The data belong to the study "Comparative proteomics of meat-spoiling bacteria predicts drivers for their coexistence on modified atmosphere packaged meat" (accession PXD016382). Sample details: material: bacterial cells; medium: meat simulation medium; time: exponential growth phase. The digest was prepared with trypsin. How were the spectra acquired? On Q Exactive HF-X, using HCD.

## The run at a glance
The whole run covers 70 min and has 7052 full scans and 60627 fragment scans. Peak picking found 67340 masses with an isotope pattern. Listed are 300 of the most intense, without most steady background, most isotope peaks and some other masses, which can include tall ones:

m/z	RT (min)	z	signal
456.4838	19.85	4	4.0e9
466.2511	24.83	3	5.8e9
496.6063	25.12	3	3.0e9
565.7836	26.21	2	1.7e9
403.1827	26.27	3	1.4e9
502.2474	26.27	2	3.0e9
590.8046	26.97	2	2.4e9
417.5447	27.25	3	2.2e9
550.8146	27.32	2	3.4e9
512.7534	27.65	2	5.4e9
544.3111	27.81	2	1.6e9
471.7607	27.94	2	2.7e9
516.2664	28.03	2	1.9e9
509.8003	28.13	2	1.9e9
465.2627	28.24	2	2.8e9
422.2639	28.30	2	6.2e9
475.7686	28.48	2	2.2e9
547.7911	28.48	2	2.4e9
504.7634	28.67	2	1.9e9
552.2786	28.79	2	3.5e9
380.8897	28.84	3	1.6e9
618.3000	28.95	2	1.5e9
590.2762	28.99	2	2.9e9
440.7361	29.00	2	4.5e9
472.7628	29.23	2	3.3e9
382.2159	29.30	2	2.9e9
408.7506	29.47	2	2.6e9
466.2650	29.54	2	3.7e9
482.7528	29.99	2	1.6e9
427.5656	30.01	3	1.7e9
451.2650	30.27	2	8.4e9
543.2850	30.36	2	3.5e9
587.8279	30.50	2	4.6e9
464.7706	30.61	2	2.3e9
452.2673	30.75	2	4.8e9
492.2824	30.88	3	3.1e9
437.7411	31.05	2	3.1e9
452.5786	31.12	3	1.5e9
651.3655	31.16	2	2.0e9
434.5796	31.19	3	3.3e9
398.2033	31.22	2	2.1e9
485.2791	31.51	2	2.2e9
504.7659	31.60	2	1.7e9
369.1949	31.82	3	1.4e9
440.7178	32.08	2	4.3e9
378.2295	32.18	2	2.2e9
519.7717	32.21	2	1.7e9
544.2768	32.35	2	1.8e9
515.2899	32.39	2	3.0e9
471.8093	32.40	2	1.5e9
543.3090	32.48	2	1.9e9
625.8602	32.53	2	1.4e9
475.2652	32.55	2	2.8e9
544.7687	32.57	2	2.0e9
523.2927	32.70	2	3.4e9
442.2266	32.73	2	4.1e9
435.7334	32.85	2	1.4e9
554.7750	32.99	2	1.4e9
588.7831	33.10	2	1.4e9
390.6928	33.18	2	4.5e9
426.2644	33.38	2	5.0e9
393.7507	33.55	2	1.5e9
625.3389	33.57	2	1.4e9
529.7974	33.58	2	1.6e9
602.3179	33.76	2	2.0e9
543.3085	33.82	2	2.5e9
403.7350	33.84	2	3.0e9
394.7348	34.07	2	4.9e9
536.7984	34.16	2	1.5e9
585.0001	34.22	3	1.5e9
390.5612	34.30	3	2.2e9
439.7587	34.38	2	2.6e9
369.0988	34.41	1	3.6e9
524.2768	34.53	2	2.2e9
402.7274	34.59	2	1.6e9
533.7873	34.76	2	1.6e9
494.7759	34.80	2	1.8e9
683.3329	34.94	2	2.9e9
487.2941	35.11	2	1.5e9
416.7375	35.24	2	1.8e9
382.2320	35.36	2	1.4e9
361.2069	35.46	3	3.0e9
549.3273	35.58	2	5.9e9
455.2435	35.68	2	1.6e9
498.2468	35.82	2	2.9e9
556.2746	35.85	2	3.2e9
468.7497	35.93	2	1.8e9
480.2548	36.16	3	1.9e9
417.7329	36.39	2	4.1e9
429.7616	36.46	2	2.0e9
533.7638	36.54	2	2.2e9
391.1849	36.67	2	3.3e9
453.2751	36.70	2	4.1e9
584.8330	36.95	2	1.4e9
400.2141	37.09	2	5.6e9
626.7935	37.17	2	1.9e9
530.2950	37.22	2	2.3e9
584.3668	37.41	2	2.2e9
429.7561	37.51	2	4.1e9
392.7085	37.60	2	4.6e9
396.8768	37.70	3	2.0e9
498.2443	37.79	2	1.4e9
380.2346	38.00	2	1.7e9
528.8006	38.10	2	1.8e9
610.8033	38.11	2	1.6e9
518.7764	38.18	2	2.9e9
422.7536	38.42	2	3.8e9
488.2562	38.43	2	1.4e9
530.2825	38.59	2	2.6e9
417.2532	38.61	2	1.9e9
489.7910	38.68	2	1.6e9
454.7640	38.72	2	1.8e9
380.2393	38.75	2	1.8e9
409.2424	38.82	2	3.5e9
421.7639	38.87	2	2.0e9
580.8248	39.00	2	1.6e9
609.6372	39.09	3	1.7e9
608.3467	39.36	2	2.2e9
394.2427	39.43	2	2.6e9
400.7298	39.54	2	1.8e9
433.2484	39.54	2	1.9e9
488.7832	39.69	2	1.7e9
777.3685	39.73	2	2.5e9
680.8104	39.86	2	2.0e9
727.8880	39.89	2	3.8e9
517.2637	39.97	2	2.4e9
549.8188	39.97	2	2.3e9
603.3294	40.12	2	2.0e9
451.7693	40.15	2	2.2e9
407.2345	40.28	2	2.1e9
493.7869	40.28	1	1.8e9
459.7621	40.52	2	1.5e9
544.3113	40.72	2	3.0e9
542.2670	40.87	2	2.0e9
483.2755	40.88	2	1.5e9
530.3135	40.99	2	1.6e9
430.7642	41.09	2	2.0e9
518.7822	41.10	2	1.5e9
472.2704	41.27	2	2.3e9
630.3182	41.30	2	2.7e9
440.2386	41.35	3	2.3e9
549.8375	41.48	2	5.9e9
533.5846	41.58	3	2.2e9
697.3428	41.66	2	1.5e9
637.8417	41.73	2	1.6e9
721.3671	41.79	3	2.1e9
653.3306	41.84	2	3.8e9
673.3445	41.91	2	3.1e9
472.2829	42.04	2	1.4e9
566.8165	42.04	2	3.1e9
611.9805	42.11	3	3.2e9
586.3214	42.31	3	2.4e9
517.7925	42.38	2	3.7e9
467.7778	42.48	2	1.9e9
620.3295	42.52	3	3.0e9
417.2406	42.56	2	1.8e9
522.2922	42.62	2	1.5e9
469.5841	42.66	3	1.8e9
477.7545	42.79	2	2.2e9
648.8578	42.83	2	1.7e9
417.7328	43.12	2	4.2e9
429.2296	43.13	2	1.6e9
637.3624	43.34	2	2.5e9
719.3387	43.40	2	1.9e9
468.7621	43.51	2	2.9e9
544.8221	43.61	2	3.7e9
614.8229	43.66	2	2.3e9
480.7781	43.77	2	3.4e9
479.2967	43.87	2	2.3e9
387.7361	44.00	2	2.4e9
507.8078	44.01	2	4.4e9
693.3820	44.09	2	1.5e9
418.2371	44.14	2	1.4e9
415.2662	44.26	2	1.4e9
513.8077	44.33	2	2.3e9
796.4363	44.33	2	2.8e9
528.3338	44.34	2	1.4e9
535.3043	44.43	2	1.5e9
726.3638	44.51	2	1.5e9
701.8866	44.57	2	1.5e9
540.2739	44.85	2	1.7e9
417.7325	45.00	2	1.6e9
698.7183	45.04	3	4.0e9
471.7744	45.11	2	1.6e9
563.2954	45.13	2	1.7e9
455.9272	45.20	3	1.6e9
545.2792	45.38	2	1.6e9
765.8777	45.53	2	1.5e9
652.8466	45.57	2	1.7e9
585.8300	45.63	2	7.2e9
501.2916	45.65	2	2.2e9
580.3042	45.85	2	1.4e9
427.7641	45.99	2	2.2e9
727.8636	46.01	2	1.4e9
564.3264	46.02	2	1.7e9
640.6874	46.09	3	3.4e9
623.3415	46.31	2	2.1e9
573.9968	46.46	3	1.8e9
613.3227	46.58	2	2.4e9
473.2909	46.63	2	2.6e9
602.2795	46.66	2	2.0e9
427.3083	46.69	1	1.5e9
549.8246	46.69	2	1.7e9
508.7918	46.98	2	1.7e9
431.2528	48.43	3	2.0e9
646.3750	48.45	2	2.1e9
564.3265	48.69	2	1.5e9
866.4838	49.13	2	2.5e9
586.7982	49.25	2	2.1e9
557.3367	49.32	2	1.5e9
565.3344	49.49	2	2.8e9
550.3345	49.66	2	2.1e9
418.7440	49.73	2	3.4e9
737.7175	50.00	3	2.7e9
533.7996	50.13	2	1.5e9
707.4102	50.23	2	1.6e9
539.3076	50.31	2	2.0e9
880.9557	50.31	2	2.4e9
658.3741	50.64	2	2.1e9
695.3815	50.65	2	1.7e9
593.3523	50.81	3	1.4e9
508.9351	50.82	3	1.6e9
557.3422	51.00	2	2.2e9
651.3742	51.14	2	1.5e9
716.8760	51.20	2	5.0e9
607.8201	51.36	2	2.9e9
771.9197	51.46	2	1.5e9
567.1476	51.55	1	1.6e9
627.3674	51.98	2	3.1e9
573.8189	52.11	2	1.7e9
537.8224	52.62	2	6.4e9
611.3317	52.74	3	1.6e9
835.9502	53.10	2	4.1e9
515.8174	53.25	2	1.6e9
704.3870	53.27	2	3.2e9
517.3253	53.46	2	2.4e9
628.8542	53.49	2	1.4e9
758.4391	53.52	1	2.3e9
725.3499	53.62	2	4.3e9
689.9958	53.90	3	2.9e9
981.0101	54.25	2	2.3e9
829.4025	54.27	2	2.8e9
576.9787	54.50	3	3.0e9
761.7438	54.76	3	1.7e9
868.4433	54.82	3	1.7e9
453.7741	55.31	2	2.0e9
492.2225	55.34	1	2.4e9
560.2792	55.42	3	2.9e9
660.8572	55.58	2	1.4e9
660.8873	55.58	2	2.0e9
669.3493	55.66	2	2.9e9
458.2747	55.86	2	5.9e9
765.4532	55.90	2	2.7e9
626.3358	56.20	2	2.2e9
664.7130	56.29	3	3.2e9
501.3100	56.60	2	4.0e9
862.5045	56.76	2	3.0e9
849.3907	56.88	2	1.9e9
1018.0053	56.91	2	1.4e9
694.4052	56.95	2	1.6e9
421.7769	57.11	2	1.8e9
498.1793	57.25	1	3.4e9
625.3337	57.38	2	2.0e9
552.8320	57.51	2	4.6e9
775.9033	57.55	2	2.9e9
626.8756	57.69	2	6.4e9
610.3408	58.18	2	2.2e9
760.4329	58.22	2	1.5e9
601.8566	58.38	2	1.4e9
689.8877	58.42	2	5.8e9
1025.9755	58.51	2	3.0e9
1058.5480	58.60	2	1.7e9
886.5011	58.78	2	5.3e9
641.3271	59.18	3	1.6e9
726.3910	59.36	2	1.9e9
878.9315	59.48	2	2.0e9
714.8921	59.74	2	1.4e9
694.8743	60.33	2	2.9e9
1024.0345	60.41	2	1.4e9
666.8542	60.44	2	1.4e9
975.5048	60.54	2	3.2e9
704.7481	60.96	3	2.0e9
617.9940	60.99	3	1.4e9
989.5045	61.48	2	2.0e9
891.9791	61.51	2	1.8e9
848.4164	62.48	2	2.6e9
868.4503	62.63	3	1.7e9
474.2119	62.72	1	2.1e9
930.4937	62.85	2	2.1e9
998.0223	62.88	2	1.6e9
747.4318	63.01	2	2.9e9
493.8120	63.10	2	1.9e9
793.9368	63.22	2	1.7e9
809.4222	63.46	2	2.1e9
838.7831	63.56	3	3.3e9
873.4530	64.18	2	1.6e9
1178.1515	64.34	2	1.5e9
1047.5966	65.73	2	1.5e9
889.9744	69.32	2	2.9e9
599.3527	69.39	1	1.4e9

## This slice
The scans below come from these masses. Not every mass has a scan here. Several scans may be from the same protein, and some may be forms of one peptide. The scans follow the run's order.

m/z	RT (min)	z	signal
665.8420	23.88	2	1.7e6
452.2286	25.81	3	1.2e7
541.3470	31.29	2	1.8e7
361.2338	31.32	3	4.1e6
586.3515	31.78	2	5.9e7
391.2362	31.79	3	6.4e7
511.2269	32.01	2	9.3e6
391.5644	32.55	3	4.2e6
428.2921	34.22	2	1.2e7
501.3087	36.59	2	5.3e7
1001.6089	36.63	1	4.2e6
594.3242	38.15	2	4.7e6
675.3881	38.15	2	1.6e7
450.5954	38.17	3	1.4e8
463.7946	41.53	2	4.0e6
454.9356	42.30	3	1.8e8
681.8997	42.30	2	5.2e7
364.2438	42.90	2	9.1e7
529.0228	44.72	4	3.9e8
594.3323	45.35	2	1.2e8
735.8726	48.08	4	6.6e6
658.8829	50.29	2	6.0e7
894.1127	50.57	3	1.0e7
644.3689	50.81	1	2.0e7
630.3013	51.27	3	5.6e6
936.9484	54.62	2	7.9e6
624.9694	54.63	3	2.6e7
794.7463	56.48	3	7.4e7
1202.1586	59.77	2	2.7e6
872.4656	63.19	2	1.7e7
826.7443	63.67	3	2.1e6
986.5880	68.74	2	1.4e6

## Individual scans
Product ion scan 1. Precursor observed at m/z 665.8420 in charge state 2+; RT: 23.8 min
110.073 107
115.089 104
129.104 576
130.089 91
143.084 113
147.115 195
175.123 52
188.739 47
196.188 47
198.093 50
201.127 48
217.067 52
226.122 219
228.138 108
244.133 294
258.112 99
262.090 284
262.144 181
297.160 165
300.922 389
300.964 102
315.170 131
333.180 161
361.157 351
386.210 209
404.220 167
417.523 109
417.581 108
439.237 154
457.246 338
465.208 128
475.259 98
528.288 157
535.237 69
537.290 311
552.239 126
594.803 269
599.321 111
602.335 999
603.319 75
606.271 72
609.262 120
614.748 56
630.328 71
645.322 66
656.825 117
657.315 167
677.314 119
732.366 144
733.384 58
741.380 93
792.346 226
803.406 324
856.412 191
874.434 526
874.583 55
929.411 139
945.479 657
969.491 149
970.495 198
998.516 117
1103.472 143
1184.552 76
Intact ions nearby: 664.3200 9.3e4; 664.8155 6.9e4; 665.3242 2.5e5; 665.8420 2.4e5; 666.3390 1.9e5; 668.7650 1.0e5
Peptide matches: none found

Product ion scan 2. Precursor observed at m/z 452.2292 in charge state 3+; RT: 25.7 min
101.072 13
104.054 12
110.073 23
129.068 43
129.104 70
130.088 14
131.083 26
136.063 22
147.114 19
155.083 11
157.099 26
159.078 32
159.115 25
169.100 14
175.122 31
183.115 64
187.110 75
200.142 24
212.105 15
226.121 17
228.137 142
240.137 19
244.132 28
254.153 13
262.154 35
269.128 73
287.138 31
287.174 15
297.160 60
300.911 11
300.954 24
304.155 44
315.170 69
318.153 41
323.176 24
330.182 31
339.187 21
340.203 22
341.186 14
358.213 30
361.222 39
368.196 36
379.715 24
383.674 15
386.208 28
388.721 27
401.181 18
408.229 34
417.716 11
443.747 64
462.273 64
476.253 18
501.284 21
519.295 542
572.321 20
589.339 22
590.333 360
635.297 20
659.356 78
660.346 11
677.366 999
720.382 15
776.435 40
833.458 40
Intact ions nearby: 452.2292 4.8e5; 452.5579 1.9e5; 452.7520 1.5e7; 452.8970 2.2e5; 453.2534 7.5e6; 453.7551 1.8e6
Peptide matches:
* DREPHMLSGGQK (prob. 90%)
Fragment annotation: 129.104 y1-18, 315.170 y3-17, 318.153 b5^2, 110.073 immonium H, 589.339 y6, 635.297 b5, 147.114 y1, 401.181 b3, 476.253 y5, 383.674 b6^2, 720.382 y7, 130.088 y1-17, 101.072 immonium Q, 104.054 immonium M
Another precursor seems to contribute: AGVSAGTVSR/2 at m/z 452.75, with 129.068 b2, 175.122 y1, 228.137 b3, 262.154 y2, 361.222 y3, 386.208 b5, 462.273 y4, 519.295 y5, 590.333 y6, 677.366 y7, 776.435 y8, 833.458 y9

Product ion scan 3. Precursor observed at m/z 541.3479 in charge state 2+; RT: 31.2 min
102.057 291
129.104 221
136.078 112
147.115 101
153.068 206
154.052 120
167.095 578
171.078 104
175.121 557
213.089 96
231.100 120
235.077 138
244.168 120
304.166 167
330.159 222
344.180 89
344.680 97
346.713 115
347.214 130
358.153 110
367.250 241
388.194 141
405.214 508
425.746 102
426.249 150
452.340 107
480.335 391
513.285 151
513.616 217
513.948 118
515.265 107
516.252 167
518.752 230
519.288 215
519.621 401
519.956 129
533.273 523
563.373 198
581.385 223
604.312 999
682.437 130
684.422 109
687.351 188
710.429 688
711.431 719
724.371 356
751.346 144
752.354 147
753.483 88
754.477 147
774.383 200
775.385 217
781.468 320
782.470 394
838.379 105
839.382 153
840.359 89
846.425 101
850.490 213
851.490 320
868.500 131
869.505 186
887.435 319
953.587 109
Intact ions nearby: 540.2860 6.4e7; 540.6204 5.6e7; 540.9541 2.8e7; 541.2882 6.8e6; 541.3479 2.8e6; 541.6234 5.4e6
Peptide matches: unknown

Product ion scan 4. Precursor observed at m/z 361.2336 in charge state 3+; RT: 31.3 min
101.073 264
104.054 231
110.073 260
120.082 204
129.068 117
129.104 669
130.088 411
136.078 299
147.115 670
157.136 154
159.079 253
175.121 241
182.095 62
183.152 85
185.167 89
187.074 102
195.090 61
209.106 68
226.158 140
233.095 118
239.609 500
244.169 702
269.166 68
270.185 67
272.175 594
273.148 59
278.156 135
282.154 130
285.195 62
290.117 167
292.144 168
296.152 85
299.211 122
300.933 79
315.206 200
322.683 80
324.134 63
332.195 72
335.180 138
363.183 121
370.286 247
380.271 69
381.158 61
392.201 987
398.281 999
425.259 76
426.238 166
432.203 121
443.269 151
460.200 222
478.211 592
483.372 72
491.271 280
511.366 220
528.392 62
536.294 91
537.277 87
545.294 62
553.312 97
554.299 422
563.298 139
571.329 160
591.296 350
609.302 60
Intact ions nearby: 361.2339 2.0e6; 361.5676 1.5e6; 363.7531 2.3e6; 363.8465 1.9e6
Peptide matches:
* KGLVIQQAPK (prob. 99%)
Fragment annotation: 398.281 b4, 244.169 y2, 147.115 y1, 129.104 y1-18, 554.299 y5-17, 130.088 y1-17, 101.073 immonium Q, 370.286 a4, 511.366 b5, 315.206 y3, 426.238 y4-17, 571.329 y5, 443.269 y4, 226.158 y2-18, 299.211 b3, 425.259 y4-18, 483.372 a5, 380.271 b4-18, 270.185 int GLV

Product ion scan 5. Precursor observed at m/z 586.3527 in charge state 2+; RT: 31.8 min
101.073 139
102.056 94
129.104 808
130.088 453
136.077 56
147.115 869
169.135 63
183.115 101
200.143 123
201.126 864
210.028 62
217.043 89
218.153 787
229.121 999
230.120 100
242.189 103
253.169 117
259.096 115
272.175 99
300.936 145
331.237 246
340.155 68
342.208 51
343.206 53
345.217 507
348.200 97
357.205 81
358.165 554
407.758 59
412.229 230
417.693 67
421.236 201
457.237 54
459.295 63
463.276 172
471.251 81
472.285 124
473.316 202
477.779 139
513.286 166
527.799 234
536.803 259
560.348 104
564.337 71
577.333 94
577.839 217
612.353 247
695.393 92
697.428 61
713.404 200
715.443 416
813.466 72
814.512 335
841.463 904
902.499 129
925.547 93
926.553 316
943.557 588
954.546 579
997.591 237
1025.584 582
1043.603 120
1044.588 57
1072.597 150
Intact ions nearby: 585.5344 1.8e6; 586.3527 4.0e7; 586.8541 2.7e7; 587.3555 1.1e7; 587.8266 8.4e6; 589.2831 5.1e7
Peptide matches:
* IRNEVTQLAK (prob. 99%)
Fragment annotation: 841.463 b7, 147.115 y1, 201.126 y2-17, 129.104 y1-18, 218.153 y2, 1025.584 b9, 954.546 b8, 130.088 y1-17, 926.553 a8, 612.353 b5, 331.237 y3, 997.591 a9, 412.229 b7-18^2, 577.839 prec-17^2, 421.236 b7^2, 713.404 b6, 513.286 b4, 101.073 immonium Q, 477.779 b8^2, 902.499 y8, 200.143 y2-18, 253.169 b2-17, 560.348 y5, 348.200 b6-18^2, 102.056 immonium E, 695.393 b6-18, 357.205 b6^2, 813.466 a7, 459.295 y4
Another precursor seems to contribute: VEEVELKPTK/2 at m/z 586.34, with 229.121 b2, 345.217 y3, 358.165 b3, 457.237 b4, 473.316 y4, 715.443 y6, 814.512 y7, 943.557 y8, 1072.597 y9

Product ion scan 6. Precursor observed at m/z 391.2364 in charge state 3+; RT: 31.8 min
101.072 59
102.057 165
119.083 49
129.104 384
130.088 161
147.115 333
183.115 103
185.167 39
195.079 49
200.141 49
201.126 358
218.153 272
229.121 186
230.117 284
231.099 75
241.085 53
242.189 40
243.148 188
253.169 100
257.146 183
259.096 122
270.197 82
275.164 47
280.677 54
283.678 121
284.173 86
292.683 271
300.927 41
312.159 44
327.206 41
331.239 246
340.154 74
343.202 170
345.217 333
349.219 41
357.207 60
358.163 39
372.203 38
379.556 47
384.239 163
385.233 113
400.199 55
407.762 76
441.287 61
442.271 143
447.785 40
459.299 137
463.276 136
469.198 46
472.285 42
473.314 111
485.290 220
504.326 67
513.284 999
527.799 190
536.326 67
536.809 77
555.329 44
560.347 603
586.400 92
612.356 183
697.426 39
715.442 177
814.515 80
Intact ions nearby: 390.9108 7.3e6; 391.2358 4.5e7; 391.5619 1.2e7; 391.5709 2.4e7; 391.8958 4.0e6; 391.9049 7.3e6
The same neutral mass as scan 5, in a different charge state and at about the same time. Recurring here: that scan's b4, b5, b6^2, y1, y2, y3, y4 and y5.
Peptide matches:
* IRNEVTQLAK (prob. 99%)
Fragment annotation: 513.284 b4, 560.347 y5, 129.104 y1-18, 201.126 y2-17, 147.115 y1, 230.117 int TQ, 218.153 y2, 331.239 y3, 485.290 a4, 229.121 int EV, 257.146 b4^2, 612.356 b5, 343.202 int TQL, 102.057 immonium E, 384.239 b3, 130.088 y1-17, 442.271 y4-17, 459.299 y4, 385.233 prec-18^3, 253.169 b2-17, 270.197 b2, 441.287 y4-18, 357.207 b6^2, 101.072 immonium Q, 400.199 int RNE, 280.677 y5^2, 200.141 y2-18

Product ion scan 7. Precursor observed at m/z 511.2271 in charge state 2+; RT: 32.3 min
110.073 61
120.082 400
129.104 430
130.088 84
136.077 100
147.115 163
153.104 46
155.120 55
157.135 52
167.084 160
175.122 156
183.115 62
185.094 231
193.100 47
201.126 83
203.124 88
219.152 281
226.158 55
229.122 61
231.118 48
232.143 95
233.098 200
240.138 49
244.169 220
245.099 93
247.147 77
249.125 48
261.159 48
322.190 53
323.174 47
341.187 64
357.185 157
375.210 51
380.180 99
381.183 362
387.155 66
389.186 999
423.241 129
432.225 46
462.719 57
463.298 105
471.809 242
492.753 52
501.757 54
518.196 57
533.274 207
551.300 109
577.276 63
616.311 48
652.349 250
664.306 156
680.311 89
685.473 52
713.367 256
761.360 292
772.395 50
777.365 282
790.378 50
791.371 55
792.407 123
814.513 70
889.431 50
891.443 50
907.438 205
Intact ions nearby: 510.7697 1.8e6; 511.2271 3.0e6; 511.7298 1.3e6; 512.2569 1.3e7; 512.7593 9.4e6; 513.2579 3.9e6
Peptide matches:
* EMPSSDMPK (prob. 99%)
Fragment annotation: 129.104 y1-18, 381.183 y7^2, 761.360 y7, 244.169 y2, 233.098 a2, 147.115 y1, 664.306 y6, 130.088 y1-17, 577.276 y5, 226.158 y2-18, 375.210 y3

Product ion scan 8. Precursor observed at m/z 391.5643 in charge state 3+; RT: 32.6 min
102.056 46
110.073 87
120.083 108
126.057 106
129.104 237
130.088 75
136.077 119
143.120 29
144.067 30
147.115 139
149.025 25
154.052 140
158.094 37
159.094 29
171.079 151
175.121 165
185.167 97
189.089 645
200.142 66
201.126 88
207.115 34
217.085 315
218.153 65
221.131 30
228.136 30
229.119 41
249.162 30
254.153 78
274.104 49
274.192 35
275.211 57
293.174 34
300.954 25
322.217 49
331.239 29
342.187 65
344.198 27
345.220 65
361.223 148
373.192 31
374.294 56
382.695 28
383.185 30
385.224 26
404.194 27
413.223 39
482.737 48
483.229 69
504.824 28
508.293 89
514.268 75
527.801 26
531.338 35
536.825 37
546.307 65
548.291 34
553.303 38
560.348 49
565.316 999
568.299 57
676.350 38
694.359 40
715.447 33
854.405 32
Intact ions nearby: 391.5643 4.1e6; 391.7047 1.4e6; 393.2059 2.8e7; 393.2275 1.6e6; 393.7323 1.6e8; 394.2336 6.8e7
Relative to scan 5, this peptide measures about 0.98 Da heavier. The peaks in common include that scan's y1, y2, y3 and y5. Moved by the same mass: scan 5's b4 to 514.268.
Peptide matches:
* IRN(+0.98)EVTQLAK (prob. 75%)
Fragment annotation: 129.104 y1-18, 147.115 y1, 201.126 y2-17, 130.088 y1-17, 514.268 b4, 200.142 y2-18, 218.153 y2, 560.348 y5, 102.056 immonium E, 331.239 y3, 385.224 b3

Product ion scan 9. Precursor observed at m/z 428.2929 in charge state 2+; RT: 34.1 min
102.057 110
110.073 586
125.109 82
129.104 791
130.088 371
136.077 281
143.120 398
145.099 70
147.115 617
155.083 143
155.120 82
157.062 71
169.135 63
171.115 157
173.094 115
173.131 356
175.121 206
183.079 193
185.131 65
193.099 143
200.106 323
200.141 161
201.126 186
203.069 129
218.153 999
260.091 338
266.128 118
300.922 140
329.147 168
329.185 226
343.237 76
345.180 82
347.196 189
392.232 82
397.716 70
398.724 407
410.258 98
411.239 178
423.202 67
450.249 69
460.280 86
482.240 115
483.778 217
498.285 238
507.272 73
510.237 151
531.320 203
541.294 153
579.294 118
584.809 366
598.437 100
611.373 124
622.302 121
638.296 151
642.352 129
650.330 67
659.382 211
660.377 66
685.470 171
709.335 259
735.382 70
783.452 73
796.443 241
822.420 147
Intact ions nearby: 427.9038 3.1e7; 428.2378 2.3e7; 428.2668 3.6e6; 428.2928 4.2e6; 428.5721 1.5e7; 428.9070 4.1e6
Peptide matches:
* GISPLLKK (prob. 35%)
Fragment annotation: 129.104 y1-18, 147.115 y1, 143.120 a2, 130.088 y1-17, 685.470 y6, 171.115 b2, 598.437 y5, 343.237 y6^2
Another precursor seems to contribute: LSDGLHQAIEAK/3 at m/z 427.90, with 201.126 b2, 218.153 y2, 347.196 y3, 460.280 y4, 531.320 y5, 659.382 y6, 796.443 y7, 822.420 b8

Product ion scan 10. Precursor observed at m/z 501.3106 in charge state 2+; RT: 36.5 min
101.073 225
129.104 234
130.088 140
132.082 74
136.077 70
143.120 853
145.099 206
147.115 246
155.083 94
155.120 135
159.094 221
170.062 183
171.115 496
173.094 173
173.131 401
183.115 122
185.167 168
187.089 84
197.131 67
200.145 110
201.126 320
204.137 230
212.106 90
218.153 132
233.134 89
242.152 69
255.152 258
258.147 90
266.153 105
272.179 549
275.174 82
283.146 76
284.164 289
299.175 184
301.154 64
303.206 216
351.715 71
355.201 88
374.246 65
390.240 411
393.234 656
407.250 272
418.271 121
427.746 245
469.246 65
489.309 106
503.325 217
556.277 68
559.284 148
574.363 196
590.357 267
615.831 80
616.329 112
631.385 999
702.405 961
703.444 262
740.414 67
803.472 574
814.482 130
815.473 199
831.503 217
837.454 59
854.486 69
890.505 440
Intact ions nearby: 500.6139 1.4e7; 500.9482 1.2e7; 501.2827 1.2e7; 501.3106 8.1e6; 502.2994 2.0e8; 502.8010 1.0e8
Peptide matches:
* AVQLTATVAK (prob. 99%)
Fragment annotation: 143.120 a2, 171.115 b2, 201.126 y2-17, 407.250 y8-18^2, 590.357 y6, 703.444 y7, 147.115 y1, 129.104 y1-18, 101.073 immonium Q, 831.503 y8, 299.175 b3, 130.088 y1-17, 218.153 y2, 814.482 y8-17, 418.271 y4, 489.309 y5
Another precursor seems to contribute: LSTAGAISVGK/2 at m/z 502.30, with 204.137 y2, 303.206 y3, 390.240 y4, 503.325 y5, 574.363 y6, 631.385 y7, 803.472 y9, 890.505 y10

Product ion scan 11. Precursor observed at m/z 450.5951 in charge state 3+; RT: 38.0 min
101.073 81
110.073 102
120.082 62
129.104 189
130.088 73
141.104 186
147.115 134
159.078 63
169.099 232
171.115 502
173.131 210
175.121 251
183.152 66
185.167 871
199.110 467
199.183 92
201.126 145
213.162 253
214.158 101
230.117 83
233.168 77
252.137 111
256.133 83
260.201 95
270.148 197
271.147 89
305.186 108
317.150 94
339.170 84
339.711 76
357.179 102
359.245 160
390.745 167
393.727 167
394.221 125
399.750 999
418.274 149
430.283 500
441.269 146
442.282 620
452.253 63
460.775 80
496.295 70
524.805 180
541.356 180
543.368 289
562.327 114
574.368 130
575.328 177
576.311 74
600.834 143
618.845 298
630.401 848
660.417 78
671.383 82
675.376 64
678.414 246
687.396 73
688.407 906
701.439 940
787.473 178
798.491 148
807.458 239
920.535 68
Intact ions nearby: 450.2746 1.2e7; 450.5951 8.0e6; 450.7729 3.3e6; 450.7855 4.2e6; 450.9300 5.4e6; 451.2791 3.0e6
Peptide matches:
* ISTGAIEHVPVAR (prob. 99%)
Fragment annotation: 442.282 y4, 618.845 y12^2, 175.121 y1, 678.414 y6, 807.458 y7, 173.131 a2, 524.805 y10^2, 541.356 y5, 575.328 y11^2, 201.126 b2, 110.073 immonium H, 317.150 int STGA, 230.117 int TGA, 460.775 y8^2, 339.711 y6^2, 496.295 y9^2, 920.535 y8
Another precursor seems to contribute: LVNGVLGTK/2 at m/z 450.79, with 147.115 y1, 213.162 b2, 305.186 y3, 418.274 y4, 574.368 y6, 688.407 y7, 787.473 y8

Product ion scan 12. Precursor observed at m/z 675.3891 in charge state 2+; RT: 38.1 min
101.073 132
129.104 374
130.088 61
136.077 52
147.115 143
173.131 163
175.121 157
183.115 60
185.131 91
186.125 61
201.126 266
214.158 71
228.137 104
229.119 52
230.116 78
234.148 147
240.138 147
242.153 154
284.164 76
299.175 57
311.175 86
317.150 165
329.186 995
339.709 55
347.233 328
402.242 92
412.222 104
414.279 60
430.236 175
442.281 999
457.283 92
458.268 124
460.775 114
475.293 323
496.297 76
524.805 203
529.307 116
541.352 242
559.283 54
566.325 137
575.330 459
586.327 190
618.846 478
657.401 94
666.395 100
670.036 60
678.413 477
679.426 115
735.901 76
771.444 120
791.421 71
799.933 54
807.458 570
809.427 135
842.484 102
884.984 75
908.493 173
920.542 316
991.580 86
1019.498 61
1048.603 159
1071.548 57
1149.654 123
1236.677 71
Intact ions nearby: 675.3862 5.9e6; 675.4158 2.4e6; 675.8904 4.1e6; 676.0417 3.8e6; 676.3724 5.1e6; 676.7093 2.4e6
The same neutral mass as scan 11, at another charge and at about the same time. Shared peaks include that scan's y6^2, y7, y8, y8^2, y9^2, y10^2, y11^2 and y12^2.
Peptide matches:
* ISTGAIEHVPVAR (prob. 99%)
Fragment annotation: 442.281 y4, 807.458 y7, 618.846 y12^2, 678.413 y6, 575.330 y11^2, 920.542 y8, 201.126 b2, 541.352 y5, 524.805 y10^2, 430.236 b5, 908.493 b9, 317.150 int STGA, 173.131 a2, 1048.603 y10, 175.121 y1, 242.153 int GAI, 566.325 y11-18^2, 809.427 b8, 1149.654 y11, 460.775 y8^2, 412.222 b5-18, 402.242 a5, 185.131 int AI, 991.580 y9, 230.116 int TGA, 496.297 y9^2, 284.164 b3-18, 1236.677 y12, 791.421 b8-18, 183.115 b2-18, 339.709 y6^2

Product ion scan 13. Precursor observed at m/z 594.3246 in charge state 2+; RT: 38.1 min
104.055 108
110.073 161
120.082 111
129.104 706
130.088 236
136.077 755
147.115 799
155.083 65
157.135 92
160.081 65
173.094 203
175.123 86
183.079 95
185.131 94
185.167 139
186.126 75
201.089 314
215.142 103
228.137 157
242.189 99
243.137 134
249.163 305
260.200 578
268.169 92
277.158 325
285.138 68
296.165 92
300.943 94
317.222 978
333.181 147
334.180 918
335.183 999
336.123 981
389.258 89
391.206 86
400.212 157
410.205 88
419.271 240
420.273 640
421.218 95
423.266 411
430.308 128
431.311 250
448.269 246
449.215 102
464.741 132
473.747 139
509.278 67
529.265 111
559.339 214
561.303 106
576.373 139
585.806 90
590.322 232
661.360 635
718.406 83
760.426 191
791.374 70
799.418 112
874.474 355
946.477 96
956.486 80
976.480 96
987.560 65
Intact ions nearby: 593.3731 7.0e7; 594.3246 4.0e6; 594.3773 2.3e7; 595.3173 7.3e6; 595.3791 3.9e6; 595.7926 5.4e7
Peptide matches:
* EAINVASENLK (prob. 99%)
Fragment annotation: 147.115 y1, 129.104 y1-18, 661.360 y6, 260.200 y2, 874.474 y8, 201.089 b2, 130.088 y1-17, 590.322 y5, 173.094 a2, 760.426 y7, 242.189 y2-18, 183.079 b2-18, 296.165 b3-18, 585.806 prec-17^2, 410.205 b4-18, 509.278 b5-18, 987.560 y9

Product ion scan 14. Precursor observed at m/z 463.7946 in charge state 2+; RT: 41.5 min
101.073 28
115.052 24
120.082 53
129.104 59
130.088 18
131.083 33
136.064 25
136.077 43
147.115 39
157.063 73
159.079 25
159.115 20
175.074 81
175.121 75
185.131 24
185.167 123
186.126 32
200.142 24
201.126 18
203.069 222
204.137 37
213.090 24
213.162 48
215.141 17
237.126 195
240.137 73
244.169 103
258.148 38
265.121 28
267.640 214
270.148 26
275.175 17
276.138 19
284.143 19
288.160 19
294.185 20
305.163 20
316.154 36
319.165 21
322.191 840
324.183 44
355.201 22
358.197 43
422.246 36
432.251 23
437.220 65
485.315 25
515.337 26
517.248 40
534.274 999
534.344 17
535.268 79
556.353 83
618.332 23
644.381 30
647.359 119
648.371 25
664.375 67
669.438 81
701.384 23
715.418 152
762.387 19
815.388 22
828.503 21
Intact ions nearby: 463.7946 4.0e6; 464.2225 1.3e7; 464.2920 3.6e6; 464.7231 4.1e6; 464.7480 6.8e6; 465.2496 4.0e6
Peptide matches:
* ASVLALQPK (prob. 90%)
Fragment annotation: 244.169 y2, 556.353 y5, 669.438 y6, 240.137 b3-18, 129.104 y1-18, 147.115 y1, 258.148 b3, 131.083 a2, 101.073 immonium Q, 159.079 b2, 485.315 y4, 355.201 y3-17, 130.088 y1-17

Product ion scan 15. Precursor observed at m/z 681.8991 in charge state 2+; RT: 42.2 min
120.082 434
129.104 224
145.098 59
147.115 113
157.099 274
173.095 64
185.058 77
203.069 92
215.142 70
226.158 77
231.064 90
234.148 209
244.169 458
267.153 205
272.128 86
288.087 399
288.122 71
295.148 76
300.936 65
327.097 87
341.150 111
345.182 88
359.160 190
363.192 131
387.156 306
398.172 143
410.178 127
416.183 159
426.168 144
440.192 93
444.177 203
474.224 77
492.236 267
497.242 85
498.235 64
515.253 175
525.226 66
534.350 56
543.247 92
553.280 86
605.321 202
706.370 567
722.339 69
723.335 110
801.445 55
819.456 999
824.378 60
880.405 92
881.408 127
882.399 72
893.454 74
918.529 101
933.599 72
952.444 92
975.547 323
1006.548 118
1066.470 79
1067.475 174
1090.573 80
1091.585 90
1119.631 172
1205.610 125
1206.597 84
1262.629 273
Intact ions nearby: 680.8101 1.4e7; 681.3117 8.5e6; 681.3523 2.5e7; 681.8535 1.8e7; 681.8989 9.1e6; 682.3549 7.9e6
Peptide matches:
* TADAAGVHGIIIPK (prob. 99%)
Fragment annotation: 244.169 y2, 129.104 y1-18, 359.160 b4, 1119.631 b12, 1006.548 b11, 147.115 y1, 341.150 b4-18, 226.158 y2-18, 893.454 b10, 933.599 y9, 288.122 b3, 173.095 b2, 145.098 a2

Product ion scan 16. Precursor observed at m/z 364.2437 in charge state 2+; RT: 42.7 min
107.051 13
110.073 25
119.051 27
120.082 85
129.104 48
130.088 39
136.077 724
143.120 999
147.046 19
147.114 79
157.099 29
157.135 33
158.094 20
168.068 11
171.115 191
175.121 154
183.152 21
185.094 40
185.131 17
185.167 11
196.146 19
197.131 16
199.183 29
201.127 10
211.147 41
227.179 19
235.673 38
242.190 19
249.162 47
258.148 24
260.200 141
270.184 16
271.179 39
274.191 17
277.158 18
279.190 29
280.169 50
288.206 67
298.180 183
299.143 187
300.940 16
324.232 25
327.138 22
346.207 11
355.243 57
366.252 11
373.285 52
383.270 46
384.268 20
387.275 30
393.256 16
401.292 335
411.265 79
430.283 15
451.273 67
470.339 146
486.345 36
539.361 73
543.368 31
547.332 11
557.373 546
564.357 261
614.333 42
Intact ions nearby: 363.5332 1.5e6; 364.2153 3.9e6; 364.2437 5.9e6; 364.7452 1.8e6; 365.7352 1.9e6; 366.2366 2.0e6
Peptide matches:
* GISPLLK (prob. 75%)
Fragment annotation: 143.120 a2, 557.373 y5, 171.115 b2, 298.180 int ISP, 470.339 y4, 260.200 y2, 411.265 int ISPL, 147.114 y1, 539.361 y5-18, 373.285 y3, 280.169 int ISP-18, 129.104 y1-18, 211.147 int PL, 185.094 int SP, 130.088 y1-17, 235.673 y4^2, 157.099 int SP-28, 279.190 y5^2, 199.183 int LL-28, 324.232 int PLL, 258.148 b3, 183.152 int PL-28, 227.179 int LL, 242.190 y2-18, 270.184 y5-18^2, 201.127 int IS

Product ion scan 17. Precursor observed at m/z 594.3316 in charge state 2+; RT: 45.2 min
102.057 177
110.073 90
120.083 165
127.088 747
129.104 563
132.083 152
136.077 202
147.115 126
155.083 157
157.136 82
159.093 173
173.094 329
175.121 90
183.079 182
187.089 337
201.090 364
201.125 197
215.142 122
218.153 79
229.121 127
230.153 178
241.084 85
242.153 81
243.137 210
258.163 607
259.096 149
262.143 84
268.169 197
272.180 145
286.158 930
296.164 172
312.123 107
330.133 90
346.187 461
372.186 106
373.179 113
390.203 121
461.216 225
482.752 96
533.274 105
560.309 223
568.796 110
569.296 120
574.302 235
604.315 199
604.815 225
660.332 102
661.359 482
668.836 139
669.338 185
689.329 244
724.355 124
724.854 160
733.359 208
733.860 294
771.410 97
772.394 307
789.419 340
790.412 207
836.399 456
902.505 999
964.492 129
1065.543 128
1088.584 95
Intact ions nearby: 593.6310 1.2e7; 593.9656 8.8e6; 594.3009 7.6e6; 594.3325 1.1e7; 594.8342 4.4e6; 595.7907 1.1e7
Peptide matches:
* VWLQTGLQDK (prob. 99%)
Fragment annotation: 902.505 y8, 286.158 b2, 258.163 a2, 129.104 y1-18, 661.359 y6, 789.419 y7, 772.394 y7-17, 560.309 y5, 159.093 immonium W, 147.115 y1, 390.203 y3, 373.179 y3-17, 771.410 y7-18, 1088.584 y9, 262.143 y2
Another precursor seems to contribute: EAIEEAATKFDIDGNR/3 at m/z 593.63, with 175.121 y1, 201.090 b2, 346.187 y3, 461.216 y4, 574.302 y5, 689.329 y6, 836.399 y7, 964.492 y8, 1065.543 y9

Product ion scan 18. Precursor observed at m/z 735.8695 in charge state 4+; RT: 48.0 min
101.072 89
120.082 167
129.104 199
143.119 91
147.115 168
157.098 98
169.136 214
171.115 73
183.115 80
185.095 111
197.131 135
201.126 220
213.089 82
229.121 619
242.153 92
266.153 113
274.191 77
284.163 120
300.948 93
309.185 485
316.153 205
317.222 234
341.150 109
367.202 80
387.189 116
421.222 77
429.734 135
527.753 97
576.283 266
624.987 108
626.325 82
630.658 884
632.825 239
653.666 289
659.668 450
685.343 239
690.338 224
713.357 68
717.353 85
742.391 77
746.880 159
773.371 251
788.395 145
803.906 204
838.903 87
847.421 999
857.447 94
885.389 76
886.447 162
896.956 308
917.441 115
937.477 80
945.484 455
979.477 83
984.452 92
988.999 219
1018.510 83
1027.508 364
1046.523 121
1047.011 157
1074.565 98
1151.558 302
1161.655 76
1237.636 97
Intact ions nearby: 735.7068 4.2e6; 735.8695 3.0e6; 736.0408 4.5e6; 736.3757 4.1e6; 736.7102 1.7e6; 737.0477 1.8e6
Peptide matches:
* MKQEQQIPDQTEFVYGHYASVEALK at M+1 (prob. 90%)
Fragment annotation: 1027.508 y18^2, 773.371 b6, 685.343 y18^3, 129.104 y1-18, 147.115 y1, 120.082 immonium F, 886.447 b7, 387.189 b6^2, 1074.565 y10, 1237.636 y11, 101.072 immonium Q, 1018.510 y18-18^2, 742.391 y13^2

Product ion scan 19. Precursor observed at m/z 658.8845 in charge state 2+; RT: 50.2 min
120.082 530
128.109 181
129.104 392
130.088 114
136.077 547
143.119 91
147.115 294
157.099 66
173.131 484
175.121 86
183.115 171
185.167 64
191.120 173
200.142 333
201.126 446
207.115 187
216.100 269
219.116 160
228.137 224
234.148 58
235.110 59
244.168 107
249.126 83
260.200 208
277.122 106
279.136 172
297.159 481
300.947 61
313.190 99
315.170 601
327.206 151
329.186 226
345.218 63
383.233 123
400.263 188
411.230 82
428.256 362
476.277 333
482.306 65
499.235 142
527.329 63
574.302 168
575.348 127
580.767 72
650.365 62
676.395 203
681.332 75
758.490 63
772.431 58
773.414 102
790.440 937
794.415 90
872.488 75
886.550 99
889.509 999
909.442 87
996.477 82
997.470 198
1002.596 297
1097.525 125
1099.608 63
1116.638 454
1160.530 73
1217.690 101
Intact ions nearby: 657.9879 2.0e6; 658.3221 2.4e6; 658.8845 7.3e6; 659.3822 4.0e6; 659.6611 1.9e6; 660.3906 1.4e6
Peptide matches:
* VTNLVNTVSELK (prob. 99%)
Fragment annotation: 889.509 y8, 790.440 y7, 315.170 b3, 173.131 a2, 297.159 b3-18, 1116.638 y10, 201.126 b2, 129.104 y1-18, 428.256 b4, 200.142 int NL-28, 476.277 y4, 1002.596 y9, 147.115 y1, 216.100 int TN, 329.186 int TNL, 228.137 int NL, 260.200 y2, 676.395 y6, 400.263 a4, 183.115 b2-18, 327.206 int NLV, 575.348 y5, 130.088 y1-17, 773.414 y7-17, 1217.690 y11, 411.230 b4-17, 872.488 y8-17, 1099.608 y10-17, 527.329 b5, 650.365 prec-17^2, 772.431 y7-18

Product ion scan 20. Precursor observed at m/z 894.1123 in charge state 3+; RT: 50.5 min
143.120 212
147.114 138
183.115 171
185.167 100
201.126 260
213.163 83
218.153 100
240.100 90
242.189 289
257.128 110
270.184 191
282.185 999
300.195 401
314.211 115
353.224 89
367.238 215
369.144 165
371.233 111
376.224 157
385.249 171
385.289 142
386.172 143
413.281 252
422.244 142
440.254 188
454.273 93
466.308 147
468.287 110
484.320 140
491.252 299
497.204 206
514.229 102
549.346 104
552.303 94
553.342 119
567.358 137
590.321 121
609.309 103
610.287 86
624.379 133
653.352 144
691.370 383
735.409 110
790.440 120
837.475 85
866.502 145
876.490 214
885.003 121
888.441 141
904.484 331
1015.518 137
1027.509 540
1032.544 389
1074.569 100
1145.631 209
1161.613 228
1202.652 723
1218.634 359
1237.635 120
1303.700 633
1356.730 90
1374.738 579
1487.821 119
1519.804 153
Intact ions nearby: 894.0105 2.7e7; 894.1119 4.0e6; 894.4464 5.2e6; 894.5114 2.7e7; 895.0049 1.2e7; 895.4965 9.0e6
Peptide matches:
* QEQQIPDQTEFVYGHYASVEALK (prob. 90%)
Fragment annotation: 1027.509 y18^2, 242.189 y2-18, 497.204 b4-17, 369.144 b3-17, 386.172 b3, 888.441 prec-17^3, 147.114 y1, 1237.635 y11, 314.211 y3-17, 609.309 b5-18, 514.229 b4, 1074.569 y10, 240.100 b2-18, 610.287 b5-17
Another precursor seems to contribute: VTVIATGLQNVTVDSAAK/2 at m/z 894.01, with 201.126 b2, 218.153 y2, 300.195 b3, 376.224 y4, 413.281 b4, 484.320 b5, 491.252 y5, 590.321 y6, 691.370 y7, 790.440 y8, 904.484 y9, 1032.544 y10, 1145.631 y11, 1202.652 y12, 1303.700 y13, 1374.738 y14, 1487.821 y15

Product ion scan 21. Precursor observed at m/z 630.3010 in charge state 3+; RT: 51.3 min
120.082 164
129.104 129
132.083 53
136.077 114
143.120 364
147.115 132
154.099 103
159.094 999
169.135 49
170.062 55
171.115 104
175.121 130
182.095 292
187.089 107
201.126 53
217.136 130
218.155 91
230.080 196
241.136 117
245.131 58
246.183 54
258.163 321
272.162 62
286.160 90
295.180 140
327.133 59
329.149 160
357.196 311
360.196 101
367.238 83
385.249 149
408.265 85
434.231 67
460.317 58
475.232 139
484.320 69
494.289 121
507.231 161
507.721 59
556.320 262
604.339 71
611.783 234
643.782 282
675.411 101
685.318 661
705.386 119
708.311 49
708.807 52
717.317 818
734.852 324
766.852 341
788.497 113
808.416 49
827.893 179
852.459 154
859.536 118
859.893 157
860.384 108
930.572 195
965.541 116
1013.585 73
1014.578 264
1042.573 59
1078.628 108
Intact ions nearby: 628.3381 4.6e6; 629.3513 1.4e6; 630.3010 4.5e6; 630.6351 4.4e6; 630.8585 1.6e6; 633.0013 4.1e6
Peptide matches:
* GIWVFGTDM(+15.99)AGEDYRR (prob. 90%)
Fragment annotation: 159.094 immonium W, 717.317 y12^2, 685.318 y12-64^2, 143.120 a2, 766.852 y13^2, 734.852 y13-64^2, 357.196 b3, 643.782 y11^2, 611.783 y11-64^2, 827.893 y14-64^2, 120.082 immonium F, 507.231 y8^2, 859.893 y14^2, 475.232 y8-64^2, 175.121 y1, 494.289 y3, 136.077 immonium Y, 171.115 b2, 708.807 y12-17^2, 708.311 y12-18^2
Another precursor seems to contribute: NDVAALSVAIASK/2 at m/z 629.86, with 147.115 y1, 230.080 b2, 329.149 b3, 675.411 y7, 788.497 y8, 859.536 y9, 930.572 y10

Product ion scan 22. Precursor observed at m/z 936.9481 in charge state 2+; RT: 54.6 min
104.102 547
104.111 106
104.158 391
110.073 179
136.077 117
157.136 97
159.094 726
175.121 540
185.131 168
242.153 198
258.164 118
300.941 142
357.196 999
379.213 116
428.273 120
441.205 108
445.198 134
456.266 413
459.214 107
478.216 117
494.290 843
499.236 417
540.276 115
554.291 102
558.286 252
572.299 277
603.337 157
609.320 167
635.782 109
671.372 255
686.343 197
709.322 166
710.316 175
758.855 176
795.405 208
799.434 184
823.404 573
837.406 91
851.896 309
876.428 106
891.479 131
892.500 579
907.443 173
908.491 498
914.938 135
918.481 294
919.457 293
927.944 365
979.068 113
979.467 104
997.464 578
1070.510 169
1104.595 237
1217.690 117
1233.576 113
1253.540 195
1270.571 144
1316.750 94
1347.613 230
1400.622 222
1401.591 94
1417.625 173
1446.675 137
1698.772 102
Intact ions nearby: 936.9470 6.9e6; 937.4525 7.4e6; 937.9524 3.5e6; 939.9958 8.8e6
Relative to scan 21, the neutral mass is about 16.00 Da lighter. The peaks in common include scan 21's b3, y1 and y3. Shifted by that mass, divided by the ion's charge: scan 21's y8^2 to 499.236, y11^2 to 635.782, y12^2 to 709.322, y13^2 to 758.855, y14^2 to 851.896.
Peptide matches:
* GIWVFGTDMAGEDYRR (prob. 99%)
Fragment annotation: 357.196 b3, 494.290 y3, 159.094 immonium W, 997.464 y8, 175.121 y1, 499.236 y8^2, 456.266 b4, 927.944 prec-18^2, 851.896 y14^2, 1253.540 y11-17, 758.855 y13^2, 1417.625 y12, 609.320 y4, 709.322 y12^2, 603.337 b5, 1270.571 y11, 428.273 a4, 136.077 immonium Y, 635.782 y11^2, 876.428 b8, 1698.772 b15

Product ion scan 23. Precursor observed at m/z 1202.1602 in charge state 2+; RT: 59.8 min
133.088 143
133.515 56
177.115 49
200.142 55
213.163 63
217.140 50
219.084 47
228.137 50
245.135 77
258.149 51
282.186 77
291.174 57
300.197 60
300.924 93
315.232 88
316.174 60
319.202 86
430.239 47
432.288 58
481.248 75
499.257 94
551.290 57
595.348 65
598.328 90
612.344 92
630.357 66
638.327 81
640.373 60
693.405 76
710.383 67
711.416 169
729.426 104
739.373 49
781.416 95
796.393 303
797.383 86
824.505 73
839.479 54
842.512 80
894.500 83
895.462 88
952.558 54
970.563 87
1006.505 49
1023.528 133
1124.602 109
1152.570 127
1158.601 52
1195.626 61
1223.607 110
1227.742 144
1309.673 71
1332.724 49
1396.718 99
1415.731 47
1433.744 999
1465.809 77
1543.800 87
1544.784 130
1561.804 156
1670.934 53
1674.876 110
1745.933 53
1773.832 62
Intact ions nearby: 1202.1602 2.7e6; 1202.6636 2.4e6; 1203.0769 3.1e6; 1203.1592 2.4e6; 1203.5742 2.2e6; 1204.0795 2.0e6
Peptide matches:
* VLSLGSTALQPLAEQVGTSFQEK (prob. 99%)
Fragment annotation: 1433.744 y13, 796.393 y7, 711.416 b8-18, 1561.804 y14, 1023.528 y9, 1544.784 y14-17, 1152.570 y10, 1223.607 y11, 1674.876 y15, 729.426 b8, 781.416 y14^2, 895.462 y8, 1543.800 y14-18, 970.563 b10, 638.327 y5, 842.512 b9, 282.186 b3-18, 824.505 b9-18, 213.163 b2, 300.197 b3, 640.373 b7-18, 551.290 y4, 200.142 int QV-28, 952.558 b10-18, 1745.933 y16, 258.149 y2-18, 228.137 int QV, 739.373 y6, 1006.505 y9-17, 1415.731 y13-18
Another precursor seems to contribute: MLASTQDDFSNATELADYLATK/2 at m/z 1203.08, with 245.135 b2, 316.174 b3, 319.202 y3, 432.288 y4, 710.383 y6, 894.500 y8, 1124.602 y10, 1309.673 y12, 1396.718 y13, 1773.832 y16

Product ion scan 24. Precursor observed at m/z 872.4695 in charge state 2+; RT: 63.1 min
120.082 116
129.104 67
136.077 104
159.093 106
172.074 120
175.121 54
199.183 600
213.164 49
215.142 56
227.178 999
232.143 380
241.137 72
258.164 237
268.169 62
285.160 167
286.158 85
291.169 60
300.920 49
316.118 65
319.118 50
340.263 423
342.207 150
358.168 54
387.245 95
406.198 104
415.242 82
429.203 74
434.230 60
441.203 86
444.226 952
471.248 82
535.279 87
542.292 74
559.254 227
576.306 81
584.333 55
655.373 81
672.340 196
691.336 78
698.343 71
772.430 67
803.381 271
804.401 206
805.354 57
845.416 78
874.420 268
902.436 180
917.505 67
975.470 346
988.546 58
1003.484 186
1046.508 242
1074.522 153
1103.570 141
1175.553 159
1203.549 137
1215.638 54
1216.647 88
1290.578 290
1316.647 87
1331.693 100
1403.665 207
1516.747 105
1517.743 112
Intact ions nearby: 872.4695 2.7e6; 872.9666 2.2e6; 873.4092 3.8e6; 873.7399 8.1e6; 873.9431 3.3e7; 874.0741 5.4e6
Peptide matches:
* IIILDEATAMLDPDGR at M+1 (prob. 99%)
Fragment annotation: 227.178 b2, 444.226 y4, 199.183 a2, 340.263 b3, 232.143 y2, 975.470 y9, 1290.578 y12, 803.381 y7, 874.420 y8, 1046.508 y10, 559.254 y5, 1403.665 y13, 672.340 y6, 1175.553 y11, 342.207 int ILD, 1517.743 y14 iso1, 1516.747 y14, 441.203 int LDPD, 471.248 int ILDE, 429.203 y8-17^2, 316.118 int DEA, 358.168 int LDE, 175.121 y1

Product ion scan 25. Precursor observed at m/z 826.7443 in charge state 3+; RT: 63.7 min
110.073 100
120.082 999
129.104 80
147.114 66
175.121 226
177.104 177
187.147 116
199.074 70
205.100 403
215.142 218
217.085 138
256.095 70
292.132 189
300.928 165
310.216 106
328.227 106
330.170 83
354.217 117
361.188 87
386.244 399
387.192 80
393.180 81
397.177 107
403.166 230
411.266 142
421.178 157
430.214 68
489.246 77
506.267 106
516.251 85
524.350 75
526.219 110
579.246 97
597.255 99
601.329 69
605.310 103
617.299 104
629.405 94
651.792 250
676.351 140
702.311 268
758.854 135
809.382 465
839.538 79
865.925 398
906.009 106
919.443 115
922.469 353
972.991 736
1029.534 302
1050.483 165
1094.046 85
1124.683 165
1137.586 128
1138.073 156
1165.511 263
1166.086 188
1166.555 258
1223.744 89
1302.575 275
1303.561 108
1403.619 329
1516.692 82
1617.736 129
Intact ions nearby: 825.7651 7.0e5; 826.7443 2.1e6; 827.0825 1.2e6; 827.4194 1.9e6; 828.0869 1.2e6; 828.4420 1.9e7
Peptide matches:
* FGSELTLITITHDMNEAMLADR (prob. 90%)
Fragment annotation: 120.082 immonium F, 972.991 y17^2, 809.382 y14^2, 205.100 b2, 865.925 y15^2, 922.469 y16^2, 1403.619 y12, 1029.534 y18^2, 1302.575 y11, 702.311 y12^2, 1165.511 y10, 651.792 y11^2, 403.166 b4-18, 175.121 y1, 215.142 int LT, 292.132 b3, 1166.086 y21^2, 177.104 a2, 1050.483 y9, 421.178 b4, 676.351 y6, 217.085 int SE, 758.854 y13^2, 1617.736 y14, 1137.586 y20^2, 187.147 int LT-28, 919.443 y8, 328.227 int LTL, 310.216 int LTL-18, 617.299 b6-18, 605.310 y5, 110.073 immonium H, 361.188 y3, 1094.046 y19^2, 516.251 b5-18, 330.170 y6-17^2, 1516.692 y13, 393.180 a4, 387.192 int GSEL, 199.074 int SE-18
Another precursor seems to contribute: AGLGMVDGIVQLIPAAK/2 at m/z 826.98, with 147.114 y1, 386.244 y4, 430.214 b5, 1124.683 y11, 1223.744 y12

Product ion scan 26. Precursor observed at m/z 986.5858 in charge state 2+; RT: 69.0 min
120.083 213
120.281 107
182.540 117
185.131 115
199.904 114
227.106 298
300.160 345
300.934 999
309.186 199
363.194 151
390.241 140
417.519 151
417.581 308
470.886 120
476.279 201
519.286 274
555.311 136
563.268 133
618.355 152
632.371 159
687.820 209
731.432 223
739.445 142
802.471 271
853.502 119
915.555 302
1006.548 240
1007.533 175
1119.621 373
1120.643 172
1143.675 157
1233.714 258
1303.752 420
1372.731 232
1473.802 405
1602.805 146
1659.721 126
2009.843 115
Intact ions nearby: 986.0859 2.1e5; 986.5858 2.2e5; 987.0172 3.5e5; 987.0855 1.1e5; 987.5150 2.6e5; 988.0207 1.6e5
Peptide matches: unassigned

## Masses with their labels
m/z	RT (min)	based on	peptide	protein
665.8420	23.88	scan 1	not assigned	-
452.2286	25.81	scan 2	DREPHMLSGGQK	Energy-coupling factor transporter ATPase (A0AB35G0A7)
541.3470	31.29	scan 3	not assigned	-
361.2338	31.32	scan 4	KGLVIQQAPK	rlmB
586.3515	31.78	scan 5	IRNEVTQLAK	rlmB
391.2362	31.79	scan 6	IRNEVTQLAK	rlmB
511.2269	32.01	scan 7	EMPSSDMPK	Energy-coupling factor transporter ATPase (A0AB35G0A7)
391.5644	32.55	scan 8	IRN(+0.98)EVTQLAK (uncertain)	rlmB, if the peptide is right
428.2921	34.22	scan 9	GISPLLKK (only a guess)	rlmB, if the peptide is right
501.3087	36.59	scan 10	AVQLTATVAK	rlmB
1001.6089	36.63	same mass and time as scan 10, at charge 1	AVQLTATVAK	rlmB
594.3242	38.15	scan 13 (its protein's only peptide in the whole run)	EAINVASENLK	Ascorbate-specific PTS system EIIA component (A0AB35FW54) (rests on one peptide)
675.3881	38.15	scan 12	ISTGAIEHVPVAR	rlmB
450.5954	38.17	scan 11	ISTGAIEHVPVAR	rlmB
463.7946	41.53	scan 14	ASVLALQPK	Energy-coupling factor transporter ATPase (A0AB35G0A7)
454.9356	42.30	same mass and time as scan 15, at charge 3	TADAAGVHGIIIPK	rlmB
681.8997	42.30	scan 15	TADAAGVHGIIIPK	rlmB
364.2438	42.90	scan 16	GISPLLK (uncertain)	rlmB, if the peptide is right
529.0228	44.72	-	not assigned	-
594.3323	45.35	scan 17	VWLQTGLQDK	rlmB
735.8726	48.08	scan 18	MKQEQQIPDQTEFVYGHYASVEALK at M+1	rlmB
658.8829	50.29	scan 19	VTNLVNTVSELK	rlmB
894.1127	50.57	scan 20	QEQQIPDQTEFVYGHYASVEALK	rlmB
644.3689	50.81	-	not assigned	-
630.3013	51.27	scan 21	GIWVFGTDM(+15.99)AGEDYRR	rlmB
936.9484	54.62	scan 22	GIWVFGTDMAGEDYRR	rlmB
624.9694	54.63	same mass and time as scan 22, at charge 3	GIWVFGTDMAGEDYRR	rlmB
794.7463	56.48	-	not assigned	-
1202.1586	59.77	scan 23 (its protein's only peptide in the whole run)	VLSLGSTALQPLAEQVGTSFQEK	Phosphate-binding protein (A0AB35FY56) (rests on one peptide)
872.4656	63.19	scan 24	IIILDEATAMLDPDGR at M+1	Energy-coupling factor transporter ATPase (A0AB35G0A7)
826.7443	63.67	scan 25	FGSELTLITITHDMNEAMLADR	Energy-coupling factor transporter ATPase (A0AB35G0A7)
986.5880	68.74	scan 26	not assigned	-

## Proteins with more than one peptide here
- Scans 2, 7, 14, 24 and 25: 5 peptides of Energy-coupling factor transporter ATPase (KII88_06455, A0AB35G0A7). These scans cover residues 109-117, 133-144, 150-174 and 188-209 of its 273 residues.
- Scans 4, 5, 6, 10, 11, 12, 15, 17, 18, 19, 20, 21 and 22: 10 peptides of 23S rRNA (Guanosine(2251)-2'-O)-methyltransferase RlmB (rlmB, A0AB35G0M8). These scans cover residues 1-25, 33-52, 54-63, 124-137, 140-174 and 177-192 of its 253 residues. Scans 8, 9 and 16 may belong here too.